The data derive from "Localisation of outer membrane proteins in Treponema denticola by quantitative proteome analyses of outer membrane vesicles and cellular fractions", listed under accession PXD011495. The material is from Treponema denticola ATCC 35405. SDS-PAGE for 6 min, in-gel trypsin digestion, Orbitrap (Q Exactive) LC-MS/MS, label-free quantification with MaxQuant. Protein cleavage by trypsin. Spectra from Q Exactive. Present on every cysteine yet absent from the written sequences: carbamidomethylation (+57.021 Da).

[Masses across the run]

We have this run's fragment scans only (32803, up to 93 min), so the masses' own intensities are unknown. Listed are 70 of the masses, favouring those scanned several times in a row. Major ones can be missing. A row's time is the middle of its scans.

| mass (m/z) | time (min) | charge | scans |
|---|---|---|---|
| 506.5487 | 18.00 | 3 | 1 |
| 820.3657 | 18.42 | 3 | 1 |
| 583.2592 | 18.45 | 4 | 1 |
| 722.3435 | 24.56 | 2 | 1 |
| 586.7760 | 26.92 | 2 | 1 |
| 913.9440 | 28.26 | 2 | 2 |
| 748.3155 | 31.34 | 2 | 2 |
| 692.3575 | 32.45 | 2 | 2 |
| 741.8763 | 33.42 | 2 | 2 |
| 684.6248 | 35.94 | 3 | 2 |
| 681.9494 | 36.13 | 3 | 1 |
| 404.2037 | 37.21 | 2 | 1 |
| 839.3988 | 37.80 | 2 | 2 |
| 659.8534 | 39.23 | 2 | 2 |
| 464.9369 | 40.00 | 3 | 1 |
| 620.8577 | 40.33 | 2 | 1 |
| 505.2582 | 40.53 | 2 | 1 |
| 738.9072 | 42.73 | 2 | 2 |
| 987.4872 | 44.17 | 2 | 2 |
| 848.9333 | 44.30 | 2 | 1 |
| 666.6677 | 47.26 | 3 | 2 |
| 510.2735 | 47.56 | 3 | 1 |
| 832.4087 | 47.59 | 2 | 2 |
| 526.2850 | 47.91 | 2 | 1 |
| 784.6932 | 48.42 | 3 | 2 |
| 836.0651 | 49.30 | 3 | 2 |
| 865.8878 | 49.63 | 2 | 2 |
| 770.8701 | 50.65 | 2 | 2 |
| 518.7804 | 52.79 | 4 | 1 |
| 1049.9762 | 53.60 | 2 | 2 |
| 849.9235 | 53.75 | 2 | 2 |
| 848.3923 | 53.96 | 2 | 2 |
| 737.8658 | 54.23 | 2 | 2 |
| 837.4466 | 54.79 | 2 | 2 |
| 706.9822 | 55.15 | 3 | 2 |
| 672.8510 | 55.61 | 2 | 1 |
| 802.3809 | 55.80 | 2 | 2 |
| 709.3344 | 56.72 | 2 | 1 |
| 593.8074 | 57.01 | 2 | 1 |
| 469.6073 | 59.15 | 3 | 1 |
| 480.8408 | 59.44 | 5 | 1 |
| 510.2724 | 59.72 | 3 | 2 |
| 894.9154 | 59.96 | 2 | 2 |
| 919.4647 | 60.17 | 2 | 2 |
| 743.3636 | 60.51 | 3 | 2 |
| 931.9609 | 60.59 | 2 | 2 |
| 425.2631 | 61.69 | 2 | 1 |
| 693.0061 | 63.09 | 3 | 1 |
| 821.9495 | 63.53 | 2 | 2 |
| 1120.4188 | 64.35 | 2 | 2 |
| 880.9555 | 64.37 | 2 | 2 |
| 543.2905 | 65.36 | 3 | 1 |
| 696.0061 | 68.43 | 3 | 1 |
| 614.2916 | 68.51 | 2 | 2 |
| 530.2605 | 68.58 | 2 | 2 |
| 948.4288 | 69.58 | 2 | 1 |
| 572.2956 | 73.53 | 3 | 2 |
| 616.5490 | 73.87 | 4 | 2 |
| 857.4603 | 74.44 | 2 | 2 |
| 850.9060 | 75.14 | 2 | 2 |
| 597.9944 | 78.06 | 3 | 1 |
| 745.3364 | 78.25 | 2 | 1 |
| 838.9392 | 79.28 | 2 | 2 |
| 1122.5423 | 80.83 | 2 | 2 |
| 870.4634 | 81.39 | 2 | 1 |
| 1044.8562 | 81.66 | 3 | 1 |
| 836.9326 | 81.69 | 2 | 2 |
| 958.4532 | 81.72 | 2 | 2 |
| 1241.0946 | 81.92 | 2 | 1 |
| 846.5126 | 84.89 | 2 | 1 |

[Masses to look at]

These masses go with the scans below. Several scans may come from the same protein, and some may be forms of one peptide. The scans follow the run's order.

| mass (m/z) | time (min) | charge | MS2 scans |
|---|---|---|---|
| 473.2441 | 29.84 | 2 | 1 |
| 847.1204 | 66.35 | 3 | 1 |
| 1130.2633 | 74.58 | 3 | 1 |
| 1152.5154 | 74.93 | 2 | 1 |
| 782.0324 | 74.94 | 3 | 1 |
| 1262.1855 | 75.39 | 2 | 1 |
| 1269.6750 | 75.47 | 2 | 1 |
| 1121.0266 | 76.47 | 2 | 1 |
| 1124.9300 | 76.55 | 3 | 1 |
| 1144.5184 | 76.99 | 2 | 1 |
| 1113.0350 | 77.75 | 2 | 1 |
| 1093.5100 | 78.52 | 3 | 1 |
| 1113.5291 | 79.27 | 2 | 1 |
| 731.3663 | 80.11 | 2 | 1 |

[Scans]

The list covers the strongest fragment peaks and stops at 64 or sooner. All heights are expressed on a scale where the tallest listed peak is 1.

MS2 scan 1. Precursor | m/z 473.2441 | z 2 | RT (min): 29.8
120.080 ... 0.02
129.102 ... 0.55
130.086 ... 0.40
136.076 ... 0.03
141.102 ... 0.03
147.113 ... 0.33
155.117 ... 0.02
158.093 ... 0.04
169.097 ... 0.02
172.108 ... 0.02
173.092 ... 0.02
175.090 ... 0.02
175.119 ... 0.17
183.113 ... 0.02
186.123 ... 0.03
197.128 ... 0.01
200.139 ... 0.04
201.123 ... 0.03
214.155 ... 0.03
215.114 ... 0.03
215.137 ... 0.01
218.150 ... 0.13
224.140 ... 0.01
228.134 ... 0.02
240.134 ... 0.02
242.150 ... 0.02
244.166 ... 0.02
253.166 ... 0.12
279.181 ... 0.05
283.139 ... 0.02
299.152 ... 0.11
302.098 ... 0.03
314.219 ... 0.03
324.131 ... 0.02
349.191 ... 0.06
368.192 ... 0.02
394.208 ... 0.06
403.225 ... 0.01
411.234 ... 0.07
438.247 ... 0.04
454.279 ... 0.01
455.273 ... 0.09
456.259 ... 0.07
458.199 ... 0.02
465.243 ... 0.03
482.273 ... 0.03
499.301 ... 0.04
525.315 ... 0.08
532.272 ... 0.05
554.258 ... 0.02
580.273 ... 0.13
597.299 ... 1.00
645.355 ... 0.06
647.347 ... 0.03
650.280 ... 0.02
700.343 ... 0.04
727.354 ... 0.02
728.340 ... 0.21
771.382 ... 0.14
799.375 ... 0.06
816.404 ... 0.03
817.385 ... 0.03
Rank 1: [+26.0157]-IRDADMAK, 0.90
Source protein: Flagellin (TDE_1475, Q73MN3)
Assigned peaks:
* 129.102 = y1-H2O
* 130.086 = y1-NH3
* 147.113 = y1
* 200.139 = y2-H2O
* 201.123 = y2-NH3
* 218.150 = y2
* 279.181 = b2-NH3
* 299.152 = b5++
* 302.098 = internal-DAD
* 349.191 = y3
* 394.208 = b3-NH3
* 411.234 = b3
* 454.279 = a4
* 458.199 = internal-RDAD
* 465.243 = b4-NH3
* 482.273 = b4
* 580.273 = b5-NH3
* 597.299 = b5
* 650.280 = y6
* 700.343 = a6
* 728.340 = b6
* 771.382 = a7
* 799.375 = b7

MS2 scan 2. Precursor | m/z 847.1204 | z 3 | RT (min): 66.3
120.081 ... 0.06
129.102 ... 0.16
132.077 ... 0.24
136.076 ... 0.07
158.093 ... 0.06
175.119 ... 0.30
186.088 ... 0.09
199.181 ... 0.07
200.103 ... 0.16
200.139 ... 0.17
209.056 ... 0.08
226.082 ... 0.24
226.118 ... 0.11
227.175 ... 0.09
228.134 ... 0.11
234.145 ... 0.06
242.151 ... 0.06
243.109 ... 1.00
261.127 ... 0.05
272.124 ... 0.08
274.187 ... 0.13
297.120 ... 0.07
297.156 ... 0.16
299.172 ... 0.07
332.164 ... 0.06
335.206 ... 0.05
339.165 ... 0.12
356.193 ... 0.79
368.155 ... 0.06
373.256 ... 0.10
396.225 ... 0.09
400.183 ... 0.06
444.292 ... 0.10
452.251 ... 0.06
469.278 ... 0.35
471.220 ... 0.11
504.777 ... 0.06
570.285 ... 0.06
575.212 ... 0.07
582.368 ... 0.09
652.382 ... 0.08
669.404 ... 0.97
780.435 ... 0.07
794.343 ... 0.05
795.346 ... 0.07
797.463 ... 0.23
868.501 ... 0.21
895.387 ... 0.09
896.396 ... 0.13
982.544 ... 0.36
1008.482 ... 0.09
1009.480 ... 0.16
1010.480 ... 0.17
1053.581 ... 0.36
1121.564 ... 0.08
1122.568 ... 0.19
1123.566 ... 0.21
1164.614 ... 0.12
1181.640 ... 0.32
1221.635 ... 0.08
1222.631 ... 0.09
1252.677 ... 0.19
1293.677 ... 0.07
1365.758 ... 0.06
Rank 1: NQILIQSGTAM[+15.9949]LAQANAQPQAVVR picked at isotope +1, 0.99
Source protein: Flagellin (TDE_1475, Q73MN3)
Assigned peaks:
* 158.093 = y1-NH3
* 175.119 = y1
* 186.088 = internal-AN
* 199.181 = internal-IL-CO
* 200.103 = internal-AQ
* 226.082 = b2-NH3
* 226.118 = internal-QP
* 227.175 = internal-IL
* 242.151 = internal-QI
* 243.109 = b2
* 261.127 = internal-M[+15.9949]L
* 274.187 = y2
* 297.156 = internal-AQP
* 299.172 = internal-QAV
* 332.164 = internal-AM[+15.9949]L
* 335.206 = y6++
* 339.165 = b3-NH3
* 356.193 = b3
* 373.256 = y3
* 396.225 = internal-PQAV
* 444.292 = y4
* 452.251 = b4-NH3
* 469.278 = b4
* 582.368 = b5
* 652.382 = y6-NH3
* 669.404 = y6
* 868.501 = y8
* 982.544 = y9
* 1053.581 = y10
* 1164.614 = y11-NH3
* 1181.640 = y11
* 1252.677 = y12
* 1365.758 = y13

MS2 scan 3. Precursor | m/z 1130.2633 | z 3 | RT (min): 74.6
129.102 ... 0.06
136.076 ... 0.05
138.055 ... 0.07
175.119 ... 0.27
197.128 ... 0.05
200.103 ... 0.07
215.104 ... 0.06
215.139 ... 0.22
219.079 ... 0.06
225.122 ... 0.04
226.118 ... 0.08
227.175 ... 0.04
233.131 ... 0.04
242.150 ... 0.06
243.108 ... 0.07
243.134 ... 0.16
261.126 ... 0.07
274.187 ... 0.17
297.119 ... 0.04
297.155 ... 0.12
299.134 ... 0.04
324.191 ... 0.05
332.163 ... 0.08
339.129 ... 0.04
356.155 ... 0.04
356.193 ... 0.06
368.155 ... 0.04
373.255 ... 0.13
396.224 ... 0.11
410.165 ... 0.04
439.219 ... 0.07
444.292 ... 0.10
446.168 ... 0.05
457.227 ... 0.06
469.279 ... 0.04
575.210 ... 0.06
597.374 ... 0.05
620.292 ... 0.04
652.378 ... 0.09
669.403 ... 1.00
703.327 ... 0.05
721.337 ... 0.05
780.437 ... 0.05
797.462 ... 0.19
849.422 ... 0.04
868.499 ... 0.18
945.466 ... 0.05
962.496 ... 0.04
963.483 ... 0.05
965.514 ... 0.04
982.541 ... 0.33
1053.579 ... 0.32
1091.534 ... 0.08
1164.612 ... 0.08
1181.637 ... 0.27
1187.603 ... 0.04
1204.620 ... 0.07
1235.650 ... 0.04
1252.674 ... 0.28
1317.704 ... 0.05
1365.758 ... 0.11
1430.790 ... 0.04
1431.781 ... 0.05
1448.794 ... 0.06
Rank 1: EIVDYTKNQILIQSGTAM[+15.9949]LAQANAQPQAVVR picked at isotope +2, 0.98
Source protein: Flagellin (TDE_1475, Q73MN3)
Assigned peaks:
* 136.076 = immonium Y
* 175.119 = y1
* 200.103 = internal-AQ
* 215.104 = internal-VD
* 215.139 = a2
* 219.079 = internal-AM[+15.9949]
* 225.122 = b2-H2O
* 226.118 = internal-QP
* 227.175 = internal-IL
* 233.131 = internal-M[+15.9949]L-CO
* 242.150 = internal-QI
* 243.108 = internal-NQ
* 243.134 = b2
* 261.126 = internal-M[+15.9949]L
* 274.187 = y2
* 297.155 = internal-AQP
* 324.191 = b3-H2O
* 332.163 = internal-AM[+15.9949]L
* 356.193 = internal-NQI
* 373.255 = y3
* 396.224 = internal-PQAV
* 439.219 = b4-H2O
* 444.292 = y4
* 457.227 = b4
* 469.279 = internal-NQIL
* 620.292 = b5
* 652.378 = y6-NH3
* 669.403 = y6
* 703.327 = b6-H2O
* 721.337 = b6
* 780.437 = y7-NH3
* 797.462 = y7
* 868.499 = y8
* 945.466 = b8-H2O
* 963.483 = b8
* 965.514 = y9-NH3
* 982.541 = y9
* 1053.579 = y10
* 1091.534 = b9
* 1164.612 = y11-NH3
* 1181.637 = y11
* 1187.603 = b10-NH3
* 1204.620 = b10
* 1235.650 = y12-NH3
* 1252.674 = y12
* 1317.704 = b11
* 1365.758 = y13
* 1430.790 = b12
* 1431.781 = b12 isotope
* 1448.794 = y14-CH4SO

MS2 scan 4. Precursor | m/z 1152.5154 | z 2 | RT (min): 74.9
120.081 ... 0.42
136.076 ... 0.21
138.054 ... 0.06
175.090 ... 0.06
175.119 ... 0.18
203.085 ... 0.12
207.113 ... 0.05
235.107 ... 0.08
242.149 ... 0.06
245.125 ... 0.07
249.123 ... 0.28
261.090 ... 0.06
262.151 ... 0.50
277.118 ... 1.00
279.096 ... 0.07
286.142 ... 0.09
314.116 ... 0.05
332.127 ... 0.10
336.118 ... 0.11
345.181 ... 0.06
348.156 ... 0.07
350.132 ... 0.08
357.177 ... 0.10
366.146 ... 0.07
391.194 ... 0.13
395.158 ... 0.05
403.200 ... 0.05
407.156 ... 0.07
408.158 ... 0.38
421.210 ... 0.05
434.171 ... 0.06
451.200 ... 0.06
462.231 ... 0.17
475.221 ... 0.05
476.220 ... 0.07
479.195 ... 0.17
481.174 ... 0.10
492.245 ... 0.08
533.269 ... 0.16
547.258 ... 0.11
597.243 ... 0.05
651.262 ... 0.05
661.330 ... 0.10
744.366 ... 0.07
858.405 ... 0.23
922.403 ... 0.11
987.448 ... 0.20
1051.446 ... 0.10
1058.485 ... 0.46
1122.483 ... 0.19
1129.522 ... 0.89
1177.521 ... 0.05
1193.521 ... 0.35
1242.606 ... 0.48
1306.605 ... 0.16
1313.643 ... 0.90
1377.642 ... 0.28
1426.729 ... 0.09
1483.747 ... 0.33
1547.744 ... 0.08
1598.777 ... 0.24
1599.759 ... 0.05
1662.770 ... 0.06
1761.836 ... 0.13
Rank 1: FEMAYDGIAIAAENM[+15.9949]QAAESR, 0.99
Source protein: Flagellin (TDE_1475, Q73MN3)
Assigned peaks:
* 120.081 = immonium F
* 136.076 = immonium Y
* 175.090 = internal-MA-CO
* 175.119 = y1
* 203.085 = internal-MA
* 207.113 = internal-AY-CO
* 235.107 = internal-AY
* 242.149 = internal-GIA
* 245.125 = y2-NH3
* 249.123 = a2
* 261.090 = internal-EM
* 262.151 = y2
* 277.118 = b2
* 279.096 = internal-YD
* 286.142 = internal-DGI
* 314.116 = internal-EMA-H2O
* 332.127 = internal-EMA
* 336.118 = internal-YDG
* 350.132 = internal-AYD
* 357.177 = internal-DGIA
* 366.146 = internal-MAY
* 391.194 = y3
* 407.156 = internal-AYDG
* 408.158 = b3
* 451.200 = a4
* 462.231 = y4
* 479.195 = b4
* 481.174 = internal-MAYD
* 533.269 = y5
* 661.330 = y6
* 744.366 = y7-CH4SO
* 858.405 = y8-CH4SO
* 922.403 = y8
* 987.448 = y9-CH4SO
* 1051.446 = y9
* 1058.485 = y10-CH4SO
* 1122.483 = y10
* 1129.522 = y11-CH4SO
* 1193.521 = y11
* 1242.606 = y12-CH4SO
* 1306.605 = y12
* 1313.643 = y13-CH4SO
* 1377.642 = y13
* 1426.729 = y14-CH4SO
* 1483.747 = y15-CH4SO
* 1547.744 = y15
* 1598.777 = y16-CH4SO
* 1662.770 = y16
* 1761.836 = y17-CH4SO

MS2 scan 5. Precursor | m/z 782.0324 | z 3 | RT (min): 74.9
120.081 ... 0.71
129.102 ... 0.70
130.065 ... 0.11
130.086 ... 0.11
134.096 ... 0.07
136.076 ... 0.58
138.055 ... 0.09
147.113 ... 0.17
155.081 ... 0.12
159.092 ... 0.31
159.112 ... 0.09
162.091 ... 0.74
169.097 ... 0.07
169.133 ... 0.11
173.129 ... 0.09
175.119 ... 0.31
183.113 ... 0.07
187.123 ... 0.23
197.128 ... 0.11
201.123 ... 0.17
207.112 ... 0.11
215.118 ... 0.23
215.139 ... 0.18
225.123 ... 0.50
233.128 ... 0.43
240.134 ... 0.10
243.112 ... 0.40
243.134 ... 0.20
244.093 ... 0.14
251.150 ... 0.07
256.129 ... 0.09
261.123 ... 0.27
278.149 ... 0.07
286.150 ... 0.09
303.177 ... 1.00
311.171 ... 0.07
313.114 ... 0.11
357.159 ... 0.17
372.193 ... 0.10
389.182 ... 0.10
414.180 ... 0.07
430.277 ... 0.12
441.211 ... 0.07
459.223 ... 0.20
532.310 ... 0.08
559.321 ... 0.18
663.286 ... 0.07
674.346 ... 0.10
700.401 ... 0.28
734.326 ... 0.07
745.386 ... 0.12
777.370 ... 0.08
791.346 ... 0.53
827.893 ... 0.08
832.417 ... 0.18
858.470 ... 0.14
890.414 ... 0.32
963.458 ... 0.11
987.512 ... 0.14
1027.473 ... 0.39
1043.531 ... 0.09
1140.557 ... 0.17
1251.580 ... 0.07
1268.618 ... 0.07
Rank 1: [+42.0106]-FAQDSVTGPMQLHVGANMDQR, 0.85 or another sequence or form, 0.15
Source protein: Flagellin (TDE_1475, Q73MN3)
Assigned peaks:
* 120.081 = immonium F
* 155.081 = internal-GP
* 162.091 = a1
* 173.129 = internal-VT-CO
* 175.119 = y1
* 183.113 = internal-VT-H2O
* 201.123 = internal-VT
* 233.128 = a2
* 243.112 = b2-H2O
* 244.093 = internal-QD
* 251.150 = internal-LH
* 256.129 = internal-TGP
* 261.123 = b2
* 286.150 = y2-NH3
* 303.177 = y2
* 357.159 = internal-PMQ
* 389.182 = b3
* 414.180 = internal-GPMQ
* 663.286 = y5
* 734.326 = y6
* 777.370 = b14++
* 827.893 = y15++
* 890.414 = y8
* 1027.473 = y9
* 1140.557 = y10
* 1251.580 = y11-NH3
* 1268.618 = y11

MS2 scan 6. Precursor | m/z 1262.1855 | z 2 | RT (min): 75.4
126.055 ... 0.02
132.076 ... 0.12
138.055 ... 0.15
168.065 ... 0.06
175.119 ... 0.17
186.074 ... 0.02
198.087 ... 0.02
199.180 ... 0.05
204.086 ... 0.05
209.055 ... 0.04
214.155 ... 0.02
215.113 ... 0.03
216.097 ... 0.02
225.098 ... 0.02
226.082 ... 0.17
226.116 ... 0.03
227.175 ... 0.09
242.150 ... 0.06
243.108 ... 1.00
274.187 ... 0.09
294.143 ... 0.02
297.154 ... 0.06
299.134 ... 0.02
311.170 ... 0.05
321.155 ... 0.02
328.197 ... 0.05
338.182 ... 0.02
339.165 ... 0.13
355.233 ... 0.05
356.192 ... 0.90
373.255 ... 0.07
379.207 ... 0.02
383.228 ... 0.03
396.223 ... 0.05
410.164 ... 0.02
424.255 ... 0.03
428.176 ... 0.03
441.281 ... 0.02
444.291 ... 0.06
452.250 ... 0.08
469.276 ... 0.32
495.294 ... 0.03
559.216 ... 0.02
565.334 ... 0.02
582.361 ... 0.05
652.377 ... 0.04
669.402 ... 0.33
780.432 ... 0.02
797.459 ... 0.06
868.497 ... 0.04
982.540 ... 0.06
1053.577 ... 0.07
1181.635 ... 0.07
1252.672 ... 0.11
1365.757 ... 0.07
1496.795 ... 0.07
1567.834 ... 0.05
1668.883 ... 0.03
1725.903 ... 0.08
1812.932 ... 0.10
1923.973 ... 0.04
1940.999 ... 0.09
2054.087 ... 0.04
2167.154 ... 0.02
Rank 1: NQILIQSGTAMLAQANAQPQAVVR picked at isotope +1, 0.99
Source protein: Flagellin (TDE_1475, Q73MN3)
Assigned peaks:
* 175.119 = y1
* 198.087 = internal-QS-H2O
* 199.180 = internal-IL-CO
* 214.155 = internal-QI-CO
* 215.113 = a2
* 216.097 = internal-QS
* 225.098 = b2-H2O
* 226.082 = b2-NH3
* 226.116 = internal-QP
* 227.175 = internal-IL
* 242.150 = internal-QI
* 243.108 = b2
* 274.187 = y2
* 297.154 = internal-AQP
* 328.197 = a3
* 338.182 = b3-H2O
* 339.165 = b3-NH3
* 355.233 = internal-QIL
* 356.192 = b3
* 373.255 = y3
* 396.223 = internal-PQAV
* 441.281 = a4
* 444.291 = y4
* 452.250 = b4-NH3
* 469.276 = b4
* 495.294 = internal-PQAVV
* 565.334 = b5-NH3
* 582.361 = b5
* 652.377 = y6-NH3
* 669.402 = y6
* 868.497 = y8
* 982.540 = y9
* 1053.577 = y10
* 1181.635 = y11
* 1252.672 = y12
* 1365.757 = y13
* 1496.795 = y14
* 1567.834 = y15
* 1668.883 = y16
* 1725.903 = b17
* 1812.932 = y18
* 1923.973 = y19-NH3
* 1940.999 = y19
* 2054.087 = y20
* 2167.154 = y21

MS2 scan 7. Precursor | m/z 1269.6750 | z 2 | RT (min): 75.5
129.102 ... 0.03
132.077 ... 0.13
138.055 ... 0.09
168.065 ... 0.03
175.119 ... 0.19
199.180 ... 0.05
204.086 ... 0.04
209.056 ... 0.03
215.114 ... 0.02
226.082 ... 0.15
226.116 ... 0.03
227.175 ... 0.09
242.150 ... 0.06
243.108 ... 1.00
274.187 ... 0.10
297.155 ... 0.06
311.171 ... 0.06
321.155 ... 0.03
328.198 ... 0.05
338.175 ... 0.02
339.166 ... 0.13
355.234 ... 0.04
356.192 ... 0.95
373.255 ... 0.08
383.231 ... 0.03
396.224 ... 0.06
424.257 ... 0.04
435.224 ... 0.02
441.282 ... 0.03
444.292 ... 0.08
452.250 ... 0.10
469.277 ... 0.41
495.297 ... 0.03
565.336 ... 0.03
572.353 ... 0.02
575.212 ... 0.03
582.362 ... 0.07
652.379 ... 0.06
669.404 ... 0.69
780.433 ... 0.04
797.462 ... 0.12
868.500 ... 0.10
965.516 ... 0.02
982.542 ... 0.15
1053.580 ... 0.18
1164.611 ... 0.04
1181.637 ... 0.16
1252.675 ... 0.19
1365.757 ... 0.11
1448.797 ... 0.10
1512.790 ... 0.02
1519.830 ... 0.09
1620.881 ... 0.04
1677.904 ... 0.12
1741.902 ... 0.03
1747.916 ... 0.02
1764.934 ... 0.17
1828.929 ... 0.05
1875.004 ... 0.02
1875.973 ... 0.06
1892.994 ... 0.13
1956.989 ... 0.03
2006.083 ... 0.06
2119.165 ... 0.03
Rank 1: NQILIQSGTAM[+15.9949]LAQANAQPQAVVR, 0.99
Source protein: Flagellin (TDE_1475, Q73MN3)
Assigned peaks:
* 175.119 = y1
* 199.180 = internal-IL-CO
* 215.114 = a2
* 226.082 = b2-NH3
* 226.116 = internal-QP
* 227.175 = internal-IL
* 242.150 = internal-QI
* 243.108 = b2
* 274.187 = y2
* 297.155 = internal-AQP
* 328.198 = a3
* 339.166 = b3-NH3
* 355.234 = internal-QIL
* 356.192 = b3
* 373.255 = y3
* 396.224 = internal-PQAV
* 441.282 = a4
* 444.292 = y4
* 452.250 = b4-NH3
* 469.277 = b4
* 565.336 = b5-NH3
* 572.353 = y5
* 582.362 = b5
* 652.379 = y6-NH3
* 669.404 = y6
* 868.500 = y8
* 965.516 = y9-NH3
* 982.542 = y9
* 1053.580 = y10
* 1164.611 = y11-NH3
* 1181.637 = y11
* 1252.675 = y12
* 1365.757 = y13
* 1448.797 = y14-CH4SO
* 1512.790 = y14
* 1519.830 = y15-CH4SO
* 1620.881 = y16-CH4SO
* 1677.904 = y17-CH4SO
* 1741.902 = b17
* 1764.934 = y18-CH4SO
* 1828.929 = y18
* 1892.994 = y19-CH4SO
* 1956.989 = y19
* 2006.083 = y20-CH4SO
* 2119.165 = y21-CH4SO

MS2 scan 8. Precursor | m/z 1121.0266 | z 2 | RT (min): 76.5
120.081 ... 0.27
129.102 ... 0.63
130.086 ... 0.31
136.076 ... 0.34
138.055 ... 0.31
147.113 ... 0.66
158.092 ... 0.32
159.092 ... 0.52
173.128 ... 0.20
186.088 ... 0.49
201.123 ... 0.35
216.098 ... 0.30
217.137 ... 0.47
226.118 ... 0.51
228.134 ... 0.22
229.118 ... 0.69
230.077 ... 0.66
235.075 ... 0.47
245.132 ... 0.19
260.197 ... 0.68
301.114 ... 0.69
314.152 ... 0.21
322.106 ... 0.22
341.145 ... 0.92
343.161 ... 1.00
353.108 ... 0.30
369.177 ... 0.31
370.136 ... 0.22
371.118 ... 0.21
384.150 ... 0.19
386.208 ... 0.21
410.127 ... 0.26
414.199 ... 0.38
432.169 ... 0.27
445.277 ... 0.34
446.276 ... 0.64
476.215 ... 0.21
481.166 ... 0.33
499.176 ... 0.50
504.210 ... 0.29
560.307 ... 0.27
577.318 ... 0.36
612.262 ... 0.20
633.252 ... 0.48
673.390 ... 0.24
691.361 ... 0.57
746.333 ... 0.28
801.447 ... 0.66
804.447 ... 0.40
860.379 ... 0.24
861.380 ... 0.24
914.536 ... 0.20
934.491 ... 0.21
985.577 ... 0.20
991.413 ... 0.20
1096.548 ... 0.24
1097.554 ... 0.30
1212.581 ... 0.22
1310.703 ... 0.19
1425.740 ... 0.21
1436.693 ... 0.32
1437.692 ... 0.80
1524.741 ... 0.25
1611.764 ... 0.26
Rank 1: MISM[+15.9949]SSVDGANM[+15.9949]ALGALDNALK, 0.90
Source protein: Flagellin (TDE_1475, Q73MN3)
Assigned peaks:
* 129.102 = y1-H2O
* 130.086 = y1-NH3
* 147.113 = y1
* 217.137 = a2
* 245.132 = b2
* 260.197 = y2
* 314.152 = b3-H2O
* 445.277 = y4
* 560.307 = y5
* 673.390 = y6
* 801.447 = y8
* 860.379 = b9-CH4SO
* 861.380 = b9-CH4SO isotope
* 914.536 = y9
* 985.577 = y10
* 1310.703 = y14-CH4SO
* 1425.740 = y15-CH4SO

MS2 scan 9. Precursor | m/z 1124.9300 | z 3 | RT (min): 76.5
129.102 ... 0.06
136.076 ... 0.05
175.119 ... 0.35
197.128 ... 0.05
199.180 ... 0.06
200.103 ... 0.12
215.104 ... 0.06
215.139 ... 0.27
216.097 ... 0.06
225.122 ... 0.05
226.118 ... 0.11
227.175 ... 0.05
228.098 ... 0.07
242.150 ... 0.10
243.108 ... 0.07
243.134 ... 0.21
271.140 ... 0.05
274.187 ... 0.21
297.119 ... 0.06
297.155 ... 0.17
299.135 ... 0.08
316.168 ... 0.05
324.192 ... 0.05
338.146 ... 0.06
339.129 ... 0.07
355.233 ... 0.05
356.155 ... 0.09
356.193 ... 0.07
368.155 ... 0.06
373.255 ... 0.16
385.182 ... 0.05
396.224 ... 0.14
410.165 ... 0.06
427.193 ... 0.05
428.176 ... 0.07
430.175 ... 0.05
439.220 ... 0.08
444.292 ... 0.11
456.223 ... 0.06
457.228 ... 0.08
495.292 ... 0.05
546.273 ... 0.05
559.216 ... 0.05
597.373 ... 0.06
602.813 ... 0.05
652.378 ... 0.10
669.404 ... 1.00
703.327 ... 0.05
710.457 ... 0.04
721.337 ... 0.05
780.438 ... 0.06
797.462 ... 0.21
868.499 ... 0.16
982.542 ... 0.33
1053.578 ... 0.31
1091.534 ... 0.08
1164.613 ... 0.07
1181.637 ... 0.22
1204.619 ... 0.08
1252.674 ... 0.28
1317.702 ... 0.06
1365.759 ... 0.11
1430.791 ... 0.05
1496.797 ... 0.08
Rank 1: EIVDYTKNQILIQSGTAMLAQANAQPQAVVR picked at isotope +2, 0.85 or EIVDYTKNQILIQ[+0.9840]SGTAMLAQANAQPQAVVR picked at isotope +1, 0.10
A deamidated peptide is hard to tell from a heavier isotope of the unmodified one.
Source protein: Flagellin (TDE_1475, Q73MN3)
Assigned peaks under the best match:
* 136.076 = immonium Y
* 175.119 = y1
* 199.180 = internal-IL-CO
* 200.103 = internal-AQ
* 215.104 = internal-VD
* 215.139 = a2
* 216.097 = internal-QS
* 225.122 = b2-H2O
* 226.118 = internal-QP
* 227.175 = internal-IL
* 242.150 = internal-QI
* 243.108 = internal-NQ
* 243.134 = b2
* 271.140 = internal-AQA
* 274.187 = y2
* 297.155 = internal-AQP
* 316.168 = internal-AML
* 324.192 = b3-H2O
* 355.233 = internal-QIL
* 356.193 = internal-NQI
* 373.255 = y3
* 385.182 = internal-AQAN
* 396.224 = internal-PQAV
* 439.220 = b4-H2O
* 444.292 = y4
* 457.228 = b4
* 495.292 = internal-PQAVV
* 546.273 = b9++
* 602.813 = b10++
* 652.378 = y6-NH3
* 669.404 = y6
* 703.327 = b6-H2O
* 721.337 = b6
* 780.438 = y7-NH3
* 797.462 = y7
* 868.499 = y8
* 982.542 = y9
* 1053.578 = y10
* 1091.534 = b9
* 1164.613 = y11-NH3
* 1181.637 = y11
* 1204.619 = b10
* 1252.674 = y12
* 1317.702 = b11
* 1365.759 = y13
* 1430.791 = b12
* 1496.797 = y14

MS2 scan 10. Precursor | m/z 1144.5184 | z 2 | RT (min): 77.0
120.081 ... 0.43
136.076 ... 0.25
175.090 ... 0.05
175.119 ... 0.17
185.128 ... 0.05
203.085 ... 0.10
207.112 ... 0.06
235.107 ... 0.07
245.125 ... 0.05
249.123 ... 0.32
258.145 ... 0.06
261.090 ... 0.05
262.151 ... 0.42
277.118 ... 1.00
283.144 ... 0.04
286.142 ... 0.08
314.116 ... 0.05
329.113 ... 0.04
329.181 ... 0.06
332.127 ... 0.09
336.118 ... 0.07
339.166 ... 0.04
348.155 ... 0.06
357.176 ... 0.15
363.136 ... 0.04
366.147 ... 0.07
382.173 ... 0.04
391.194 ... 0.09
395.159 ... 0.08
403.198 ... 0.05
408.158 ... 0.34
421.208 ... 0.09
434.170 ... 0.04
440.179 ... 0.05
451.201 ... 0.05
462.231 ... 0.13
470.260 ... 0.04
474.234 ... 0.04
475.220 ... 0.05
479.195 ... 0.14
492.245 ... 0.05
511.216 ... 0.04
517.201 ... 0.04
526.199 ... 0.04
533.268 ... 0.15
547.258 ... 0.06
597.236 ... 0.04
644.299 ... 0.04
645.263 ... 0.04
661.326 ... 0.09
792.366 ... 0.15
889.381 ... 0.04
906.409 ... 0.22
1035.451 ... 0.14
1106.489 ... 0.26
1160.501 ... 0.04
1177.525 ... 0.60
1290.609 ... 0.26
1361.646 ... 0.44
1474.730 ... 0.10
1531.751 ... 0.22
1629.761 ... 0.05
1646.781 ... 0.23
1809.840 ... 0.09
Against scan 4, the neutral mass is about 15.99 Da lighter. Shared peaks include scan 4's b3, b4, y1, y2, y3, y4, y5 and y6. Moved by the same mass: that scan's y8 to 906.409, y9 to 1035.451, y10 to 1106.489, y11 to 1177.525, y12 to 1290.609.
Rank 1: FEMAYDGIAIAAENMQAAESR, 0.99
Source protein: Flagellin (TDE_1475, Q73MN3)
Assigned peaks:
* 120.081 = immonium F
* 136.076 = immonium Y
* 175.090 = internal-MA-CO
* 175.119 = y1
* 185.128 = internal-IA
* 203.085 = internal-MA
* 207.112 = internal-AY-CO
* 235.107 = internal-AY
* 245.125 = y2-NH3
* 249.123 = a2
* 261.090 = internal-EM
* 262.151 = y2
* 277.118 = b2
* 286.142 = internal-DGI
* 314.116 = internal-EMA-H2O
* 332.127 = internal-EMA
* 336.118 = internal-YDG
* 357.176 = internal-DGIA
* 366.147 = internal-MAY
* 391.194 = y3
* 408.158 = b3
* 451.201 = a4
* 462.231 = y4
* 479.195 = b4
* 533.268 = y5
* 644.299 = y6-NH3
* 661.326 = y6
* 792.366 = y7
* 889.381 = y8-NH3
* 906.409 = y8
* 1035.451 = y9
* 1106.489 = y10
* 1160.501 = y11-NH3
* 1177.525 = y11
* 1290.609 = y12
* 1361.646 = y13
* 1474.730 = y14
* 1531.751 = y15
* 1629.761 = y16-NH3
* 1646.781 = y16
* 1809.840 = y17

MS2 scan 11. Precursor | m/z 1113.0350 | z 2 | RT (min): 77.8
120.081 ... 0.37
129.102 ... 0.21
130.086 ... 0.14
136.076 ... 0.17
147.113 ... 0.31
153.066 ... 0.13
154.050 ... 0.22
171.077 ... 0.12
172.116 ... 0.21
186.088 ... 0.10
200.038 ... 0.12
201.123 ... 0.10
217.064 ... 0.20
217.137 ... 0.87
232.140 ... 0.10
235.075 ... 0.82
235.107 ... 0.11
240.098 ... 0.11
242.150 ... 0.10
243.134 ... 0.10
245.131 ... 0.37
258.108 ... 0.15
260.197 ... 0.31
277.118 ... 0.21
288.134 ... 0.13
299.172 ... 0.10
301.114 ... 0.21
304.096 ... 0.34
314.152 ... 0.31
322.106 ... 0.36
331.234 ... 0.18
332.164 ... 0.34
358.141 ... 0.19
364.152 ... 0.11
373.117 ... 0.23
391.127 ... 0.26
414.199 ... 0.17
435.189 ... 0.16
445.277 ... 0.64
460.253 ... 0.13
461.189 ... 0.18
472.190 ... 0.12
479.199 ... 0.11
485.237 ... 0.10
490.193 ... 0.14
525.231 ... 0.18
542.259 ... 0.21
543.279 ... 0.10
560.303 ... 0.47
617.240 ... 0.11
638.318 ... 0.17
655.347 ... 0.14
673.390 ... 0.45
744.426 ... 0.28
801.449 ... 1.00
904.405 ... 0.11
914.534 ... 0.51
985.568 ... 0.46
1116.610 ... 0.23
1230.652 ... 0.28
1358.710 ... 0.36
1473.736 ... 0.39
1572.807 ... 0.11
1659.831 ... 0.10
Against scan 8, this peptide measures about 15.98 Da lighter. Recurring here: scan 8's y1, y2, y4, y5, y6, y8, y9 and y10.
Rank 1: MISM[+15.9949]SSVDGANMALGALDNALK, 0.99
Source protein: Flagellin (TDE_1475, Q73MN3)
Assigned peaks:
* 129.102 = y1-H2O
* 130.086 = y1-NH3
* 147.113 = y1
* 186.088 = internal-AN
* 201.123 = internal-IS
* 217.064 = internal-SM[+15.9949]-H2O
* 217.137 = a2
* 235.075 = internal-SM[+15.9949]
* 242.150 = internal-ALG
* 245.131 = b2
* 260.197 = y2
* 299.172 = internal-NAL
* 301.114 = internal-DNA
* 304.096 = internal-SM[+15.9949]S-H2O
* 314.152 = b3-H2O
* 322.106 = internal-SM[+15.9949]S
* 331.234 = y3
* 332.164 = b3
* 414.199 = internal-ALDN
* 435.189 = internal-ISM[+15.9949]S
* 445.277 = y4
* 461.189 = b4-H2O
* 479.199 = b4
* 543.279 = y5-NH3
* 560.303 = y5
* 673.390 = y6
* 744.426 = y7
* 801.449 = y8
* 914.534 = y9
* 985.568 = y10
* 1116.610 = y11
* 1230.652 = y12
* 1358.710 = y14
* 1473.736 = y15
* 1572.807 = y16
* 1659.831 = y17

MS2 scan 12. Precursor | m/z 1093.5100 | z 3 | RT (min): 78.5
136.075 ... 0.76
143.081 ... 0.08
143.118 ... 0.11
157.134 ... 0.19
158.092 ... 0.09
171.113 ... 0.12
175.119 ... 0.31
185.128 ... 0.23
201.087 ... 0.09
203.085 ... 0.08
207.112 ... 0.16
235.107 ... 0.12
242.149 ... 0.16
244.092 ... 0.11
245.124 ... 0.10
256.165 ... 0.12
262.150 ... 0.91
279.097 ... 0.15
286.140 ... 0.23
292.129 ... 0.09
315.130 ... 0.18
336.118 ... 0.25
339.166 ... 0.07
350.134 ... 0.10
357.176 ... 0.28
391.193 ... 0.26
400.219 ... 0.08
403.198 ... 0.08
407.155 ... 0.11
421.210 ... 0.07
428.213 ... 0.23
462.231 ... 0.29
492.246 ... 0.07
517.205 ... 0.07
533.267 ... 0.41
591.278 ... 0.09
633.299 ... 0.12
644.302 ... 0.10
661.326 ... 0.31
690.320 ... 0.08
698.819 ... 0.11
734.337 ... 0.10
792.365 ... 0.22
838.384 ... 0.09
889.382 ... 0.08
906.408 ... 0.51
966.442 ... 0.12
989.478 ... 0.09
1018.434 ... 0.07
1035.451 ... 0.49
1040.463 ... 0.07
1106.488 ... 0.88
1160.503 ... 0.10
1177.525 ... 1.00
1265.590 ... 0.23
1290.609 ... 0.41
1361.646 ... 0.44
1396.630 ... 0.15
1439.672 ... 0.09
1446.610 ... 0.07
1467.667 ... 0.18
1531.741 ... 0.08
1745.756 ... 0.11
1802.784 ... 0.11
Rank 1: ADLGAYQNRFEMAYDGIAIAAENMQAAESR picked at isotope +2, 0.98
Source protein: Flagellin (TDE_1475, Q73MN3)
Assigned peaks:
* 136.075 = immonium Y
* 143.081 = internal-AA
* 143.118 = internal-LG-CO
* 157.134 = internal-IA-CO
* 158.092 = y1-NH3
* 171.113 = internal-LG
* 175.119 = y1
* 185.128 = internal-IA
* 201.087 = internal-AE
* 203.085 = internal-MA
* 207.112 = internal-AY-CO
* 235.107 = internal-AY
* 242.149 = internal-LGA
* 244.092 = internal-EN
* 245.124 = y2-NH3
* 256.165 = internal-AIA
* 262.150 = y2
* 279.097 = internal-YD
* 286.140 = internal-DLG
* 292.129 = internal-YQ
* 315.130 = internal-AEN
* 336.118 = internal-YDG
* 339.166 = b4-H2O
* 350.134 = internal-AYD
* 357.176 = b4
* 391.193 = y3
* 400.219 = a5
* 407.155 = internal-AYDG
* 428.213 = b5
* 462.231 = y4
* 533.267 = y5
* 591.278 = b6
* 633.299 = b11++
* 644.302 = y6-NH3
* 661.326 = y6
* 698.819 = b12++
* 734.337 = b13++
* 792.365 = y7
* 889.382 = y8-NH3
* 906.408 = y8
* 989.478 = b9
* 1018.434 = y9-NH3
* 1035.451 = y9
* 1106.488 = y10
* 1160.503 = y11-NH3
* 1177.525 = y11
* 1265.590 = b11
* 1290.609 = y12
* 1361.646 = y13
* 1396.630 = b12
* 1439.672 = a13
* 1467.667 = b13
* 1531.741 = y15
* 1745.756 = b15
* 1802.784 = b16

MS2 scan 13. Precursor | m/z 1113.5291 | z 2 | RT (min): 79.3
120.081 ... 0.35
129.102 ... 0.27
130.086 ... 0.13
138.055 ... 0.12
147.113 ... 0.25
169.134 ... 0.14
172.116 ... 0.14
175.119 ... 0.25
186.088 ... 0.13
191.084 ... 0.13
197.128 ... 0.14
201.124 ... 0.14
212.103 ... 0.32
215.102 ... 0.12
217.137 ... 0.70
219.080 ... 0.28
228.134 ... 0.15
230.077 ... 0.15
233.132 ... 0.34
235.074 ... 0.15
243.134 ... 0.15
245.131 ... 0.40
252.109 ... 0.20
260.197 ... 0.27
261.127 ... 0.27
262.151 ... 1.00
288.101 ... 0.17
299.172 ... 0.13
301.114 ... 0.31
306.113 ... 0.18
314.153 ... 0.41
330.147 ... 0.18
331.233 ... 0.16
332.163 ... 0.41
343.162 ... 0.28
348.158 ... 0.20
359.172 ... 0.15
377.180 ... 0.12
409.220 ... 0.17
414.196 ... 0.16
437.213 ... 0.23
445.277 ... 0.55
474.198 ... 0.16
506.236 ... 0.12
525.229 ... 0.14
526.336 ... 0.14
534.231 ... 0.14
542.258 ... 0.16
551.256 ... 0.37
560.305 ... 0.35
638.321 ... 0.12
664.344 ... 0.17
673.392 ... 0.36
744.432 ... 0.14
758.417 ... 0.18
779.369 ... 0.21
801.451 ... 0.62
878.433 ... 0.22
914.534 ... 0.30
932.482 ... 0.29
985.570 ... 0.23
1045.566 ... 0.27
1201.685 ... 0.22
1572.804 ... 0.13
Rank 1: MISMSSVDGANM[+15.9949]ALGALDNALK picked at isotope +1, 0.35 or M[+15.9949]ISMSSVDGANMALGALDNALK picked at isotope +1, 0.30 or MISM[+15.9949]SSVDGANMALGALDNALK picked at isotope +1, 0.15 or MISM[+15.9949]SSVDGAN[+0.9840]MALGALDNALK, 0.05
Source protein: Flagellin (TDE_1475, Q73MN3)
Assigned peaks under the best match:
* 129.102 = y1-H2O
* 130.086 = y1-NH3
* 147.113 = y1
* 217.137 = a2
* 245.131 = b2
* 260.197 = y2
* 288.101 = internal-SMS-H2O
* 299.172 = internal-NAL
* 301.114 = internal-DNA
* 306.113 = internal-SMS
* 314.153 = b3-H2O
* 331.233 = y3
* 332.163 = b3
* 343.162 = internal-LDN
* 414.196 = internal-ALDN
* 445.277 = y4
* 560.305 = y5
* 673.392 = y6
* 744.432 = y7
* 801.451 = y8
* 914.534 = y9
* 985.570 = y10

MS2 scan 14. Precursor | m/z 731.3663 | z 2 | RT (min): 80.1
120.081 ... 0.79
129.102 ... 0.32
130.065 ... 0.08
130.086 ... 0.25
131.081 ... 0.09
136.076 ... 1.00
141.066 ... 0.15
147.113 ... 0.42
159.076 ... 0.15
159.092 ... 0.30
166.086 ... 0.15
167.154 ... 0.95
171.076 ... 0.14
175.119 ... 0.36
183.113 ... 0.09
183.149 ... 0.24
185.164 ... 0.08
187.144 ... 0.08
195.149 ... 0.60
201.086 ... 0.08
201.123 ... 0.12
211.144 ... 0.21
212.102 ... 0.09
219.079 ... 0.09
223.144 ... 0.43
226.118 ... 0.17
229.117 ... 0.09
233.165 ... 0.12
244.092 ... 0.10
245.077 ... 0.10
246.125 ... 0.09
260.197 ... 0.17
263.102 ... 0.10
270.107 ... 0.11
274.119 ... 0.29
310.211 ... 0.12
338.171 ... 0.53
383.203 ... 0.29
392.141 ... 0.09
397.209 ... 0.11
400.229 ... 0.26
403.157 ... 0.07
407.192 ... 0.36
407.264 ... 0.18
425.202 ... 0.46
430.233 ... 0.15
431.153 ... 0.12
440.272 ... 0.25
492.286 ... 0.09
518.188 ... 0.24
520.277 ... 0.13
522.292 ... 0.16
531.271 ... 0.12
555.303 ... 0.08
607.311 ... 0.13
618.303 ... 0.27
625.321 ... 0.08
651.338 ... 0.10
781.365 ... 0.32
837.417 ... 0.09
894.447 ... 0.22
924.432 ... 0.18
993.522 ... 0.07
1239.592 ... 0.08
Rank 1: no confident match

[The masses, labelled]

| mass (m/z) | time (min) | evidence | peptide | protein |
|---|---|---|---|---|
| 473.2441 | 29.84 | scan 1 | [+26.0157]-IRDADMAK | Flagellin (Q73MN3) |
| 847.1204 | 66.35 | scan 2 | NQILIQSGTAM[+15.9949]LAQANAQPQAVVR picked at isotope +1 | Flagellin (Q73MN3) |
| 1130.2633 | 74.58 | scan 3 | EIVDYTKNQILIQSGTAM[+15.9949]LAQANAQPQAVVR picked at isotope +2 | Flagellin (Q73MN3) |
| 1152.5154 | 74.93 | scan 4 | FEMAYDGIAIAAENM[+15.9949]QAAESR | Flagellin (Q73MN3) |
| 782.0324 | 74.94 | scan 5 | [+42.0106]-FAQDSVTGPMQLHVGANMDQR | Flagellin (Q73MN3) |
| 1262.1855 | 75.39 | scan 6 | NQILIQSGTAMLAQANAQPQAVVR picked at isotope +1 | Flagellin (Q73MN3) |
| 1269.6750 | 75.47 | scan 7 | NQILIQSGTAM[+15.9949]LAQANAQPQAVVR | Flagellin (Q73MN3) |
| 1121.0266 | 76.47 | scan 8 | MISM[+15.9949]SSVDGANM[+15.9949]ALGALDNALK | Flagellin (Q73MN3) |
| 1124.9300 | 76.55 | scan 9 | EIVDYTKNQILIQSGTAMLAQANAQPQAVVR picked at isotope +2 | Flagellin (Q73MN3) |
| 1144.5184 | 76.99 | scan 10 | FEMAYDGIAIAAENMQAAESR | Flagellin (Q73MN3) |
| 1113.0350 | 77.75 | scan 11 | MISM[+15.9949]SSVDGANMALGALDNALK | Flagellin (Q73MN3) |
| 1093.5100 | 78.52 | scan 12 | ADLGAYQNRFEMAYDGIAIAAENMQAAESR picked at isotope +2 | Flagellin (Q73MN3) |
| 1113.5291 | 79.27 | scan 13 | MISMSSVDGANM[+15.9949]ALGALDNALK picked at isotope +1 (modification uncertain) | Flagellin (Q73MN3) |
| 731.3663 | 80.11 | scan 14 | unlabelled | - |

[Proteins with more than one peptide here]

- Scans 1, 2, 3, 4, 5, 6, 7, 8, 9, 10, 11, 12 and 13: 7 peptides of Flagellin (TDE_1475, Q73MN3). These scans cover residues 140-160, 186-207 and 214-282 of its 285 residues.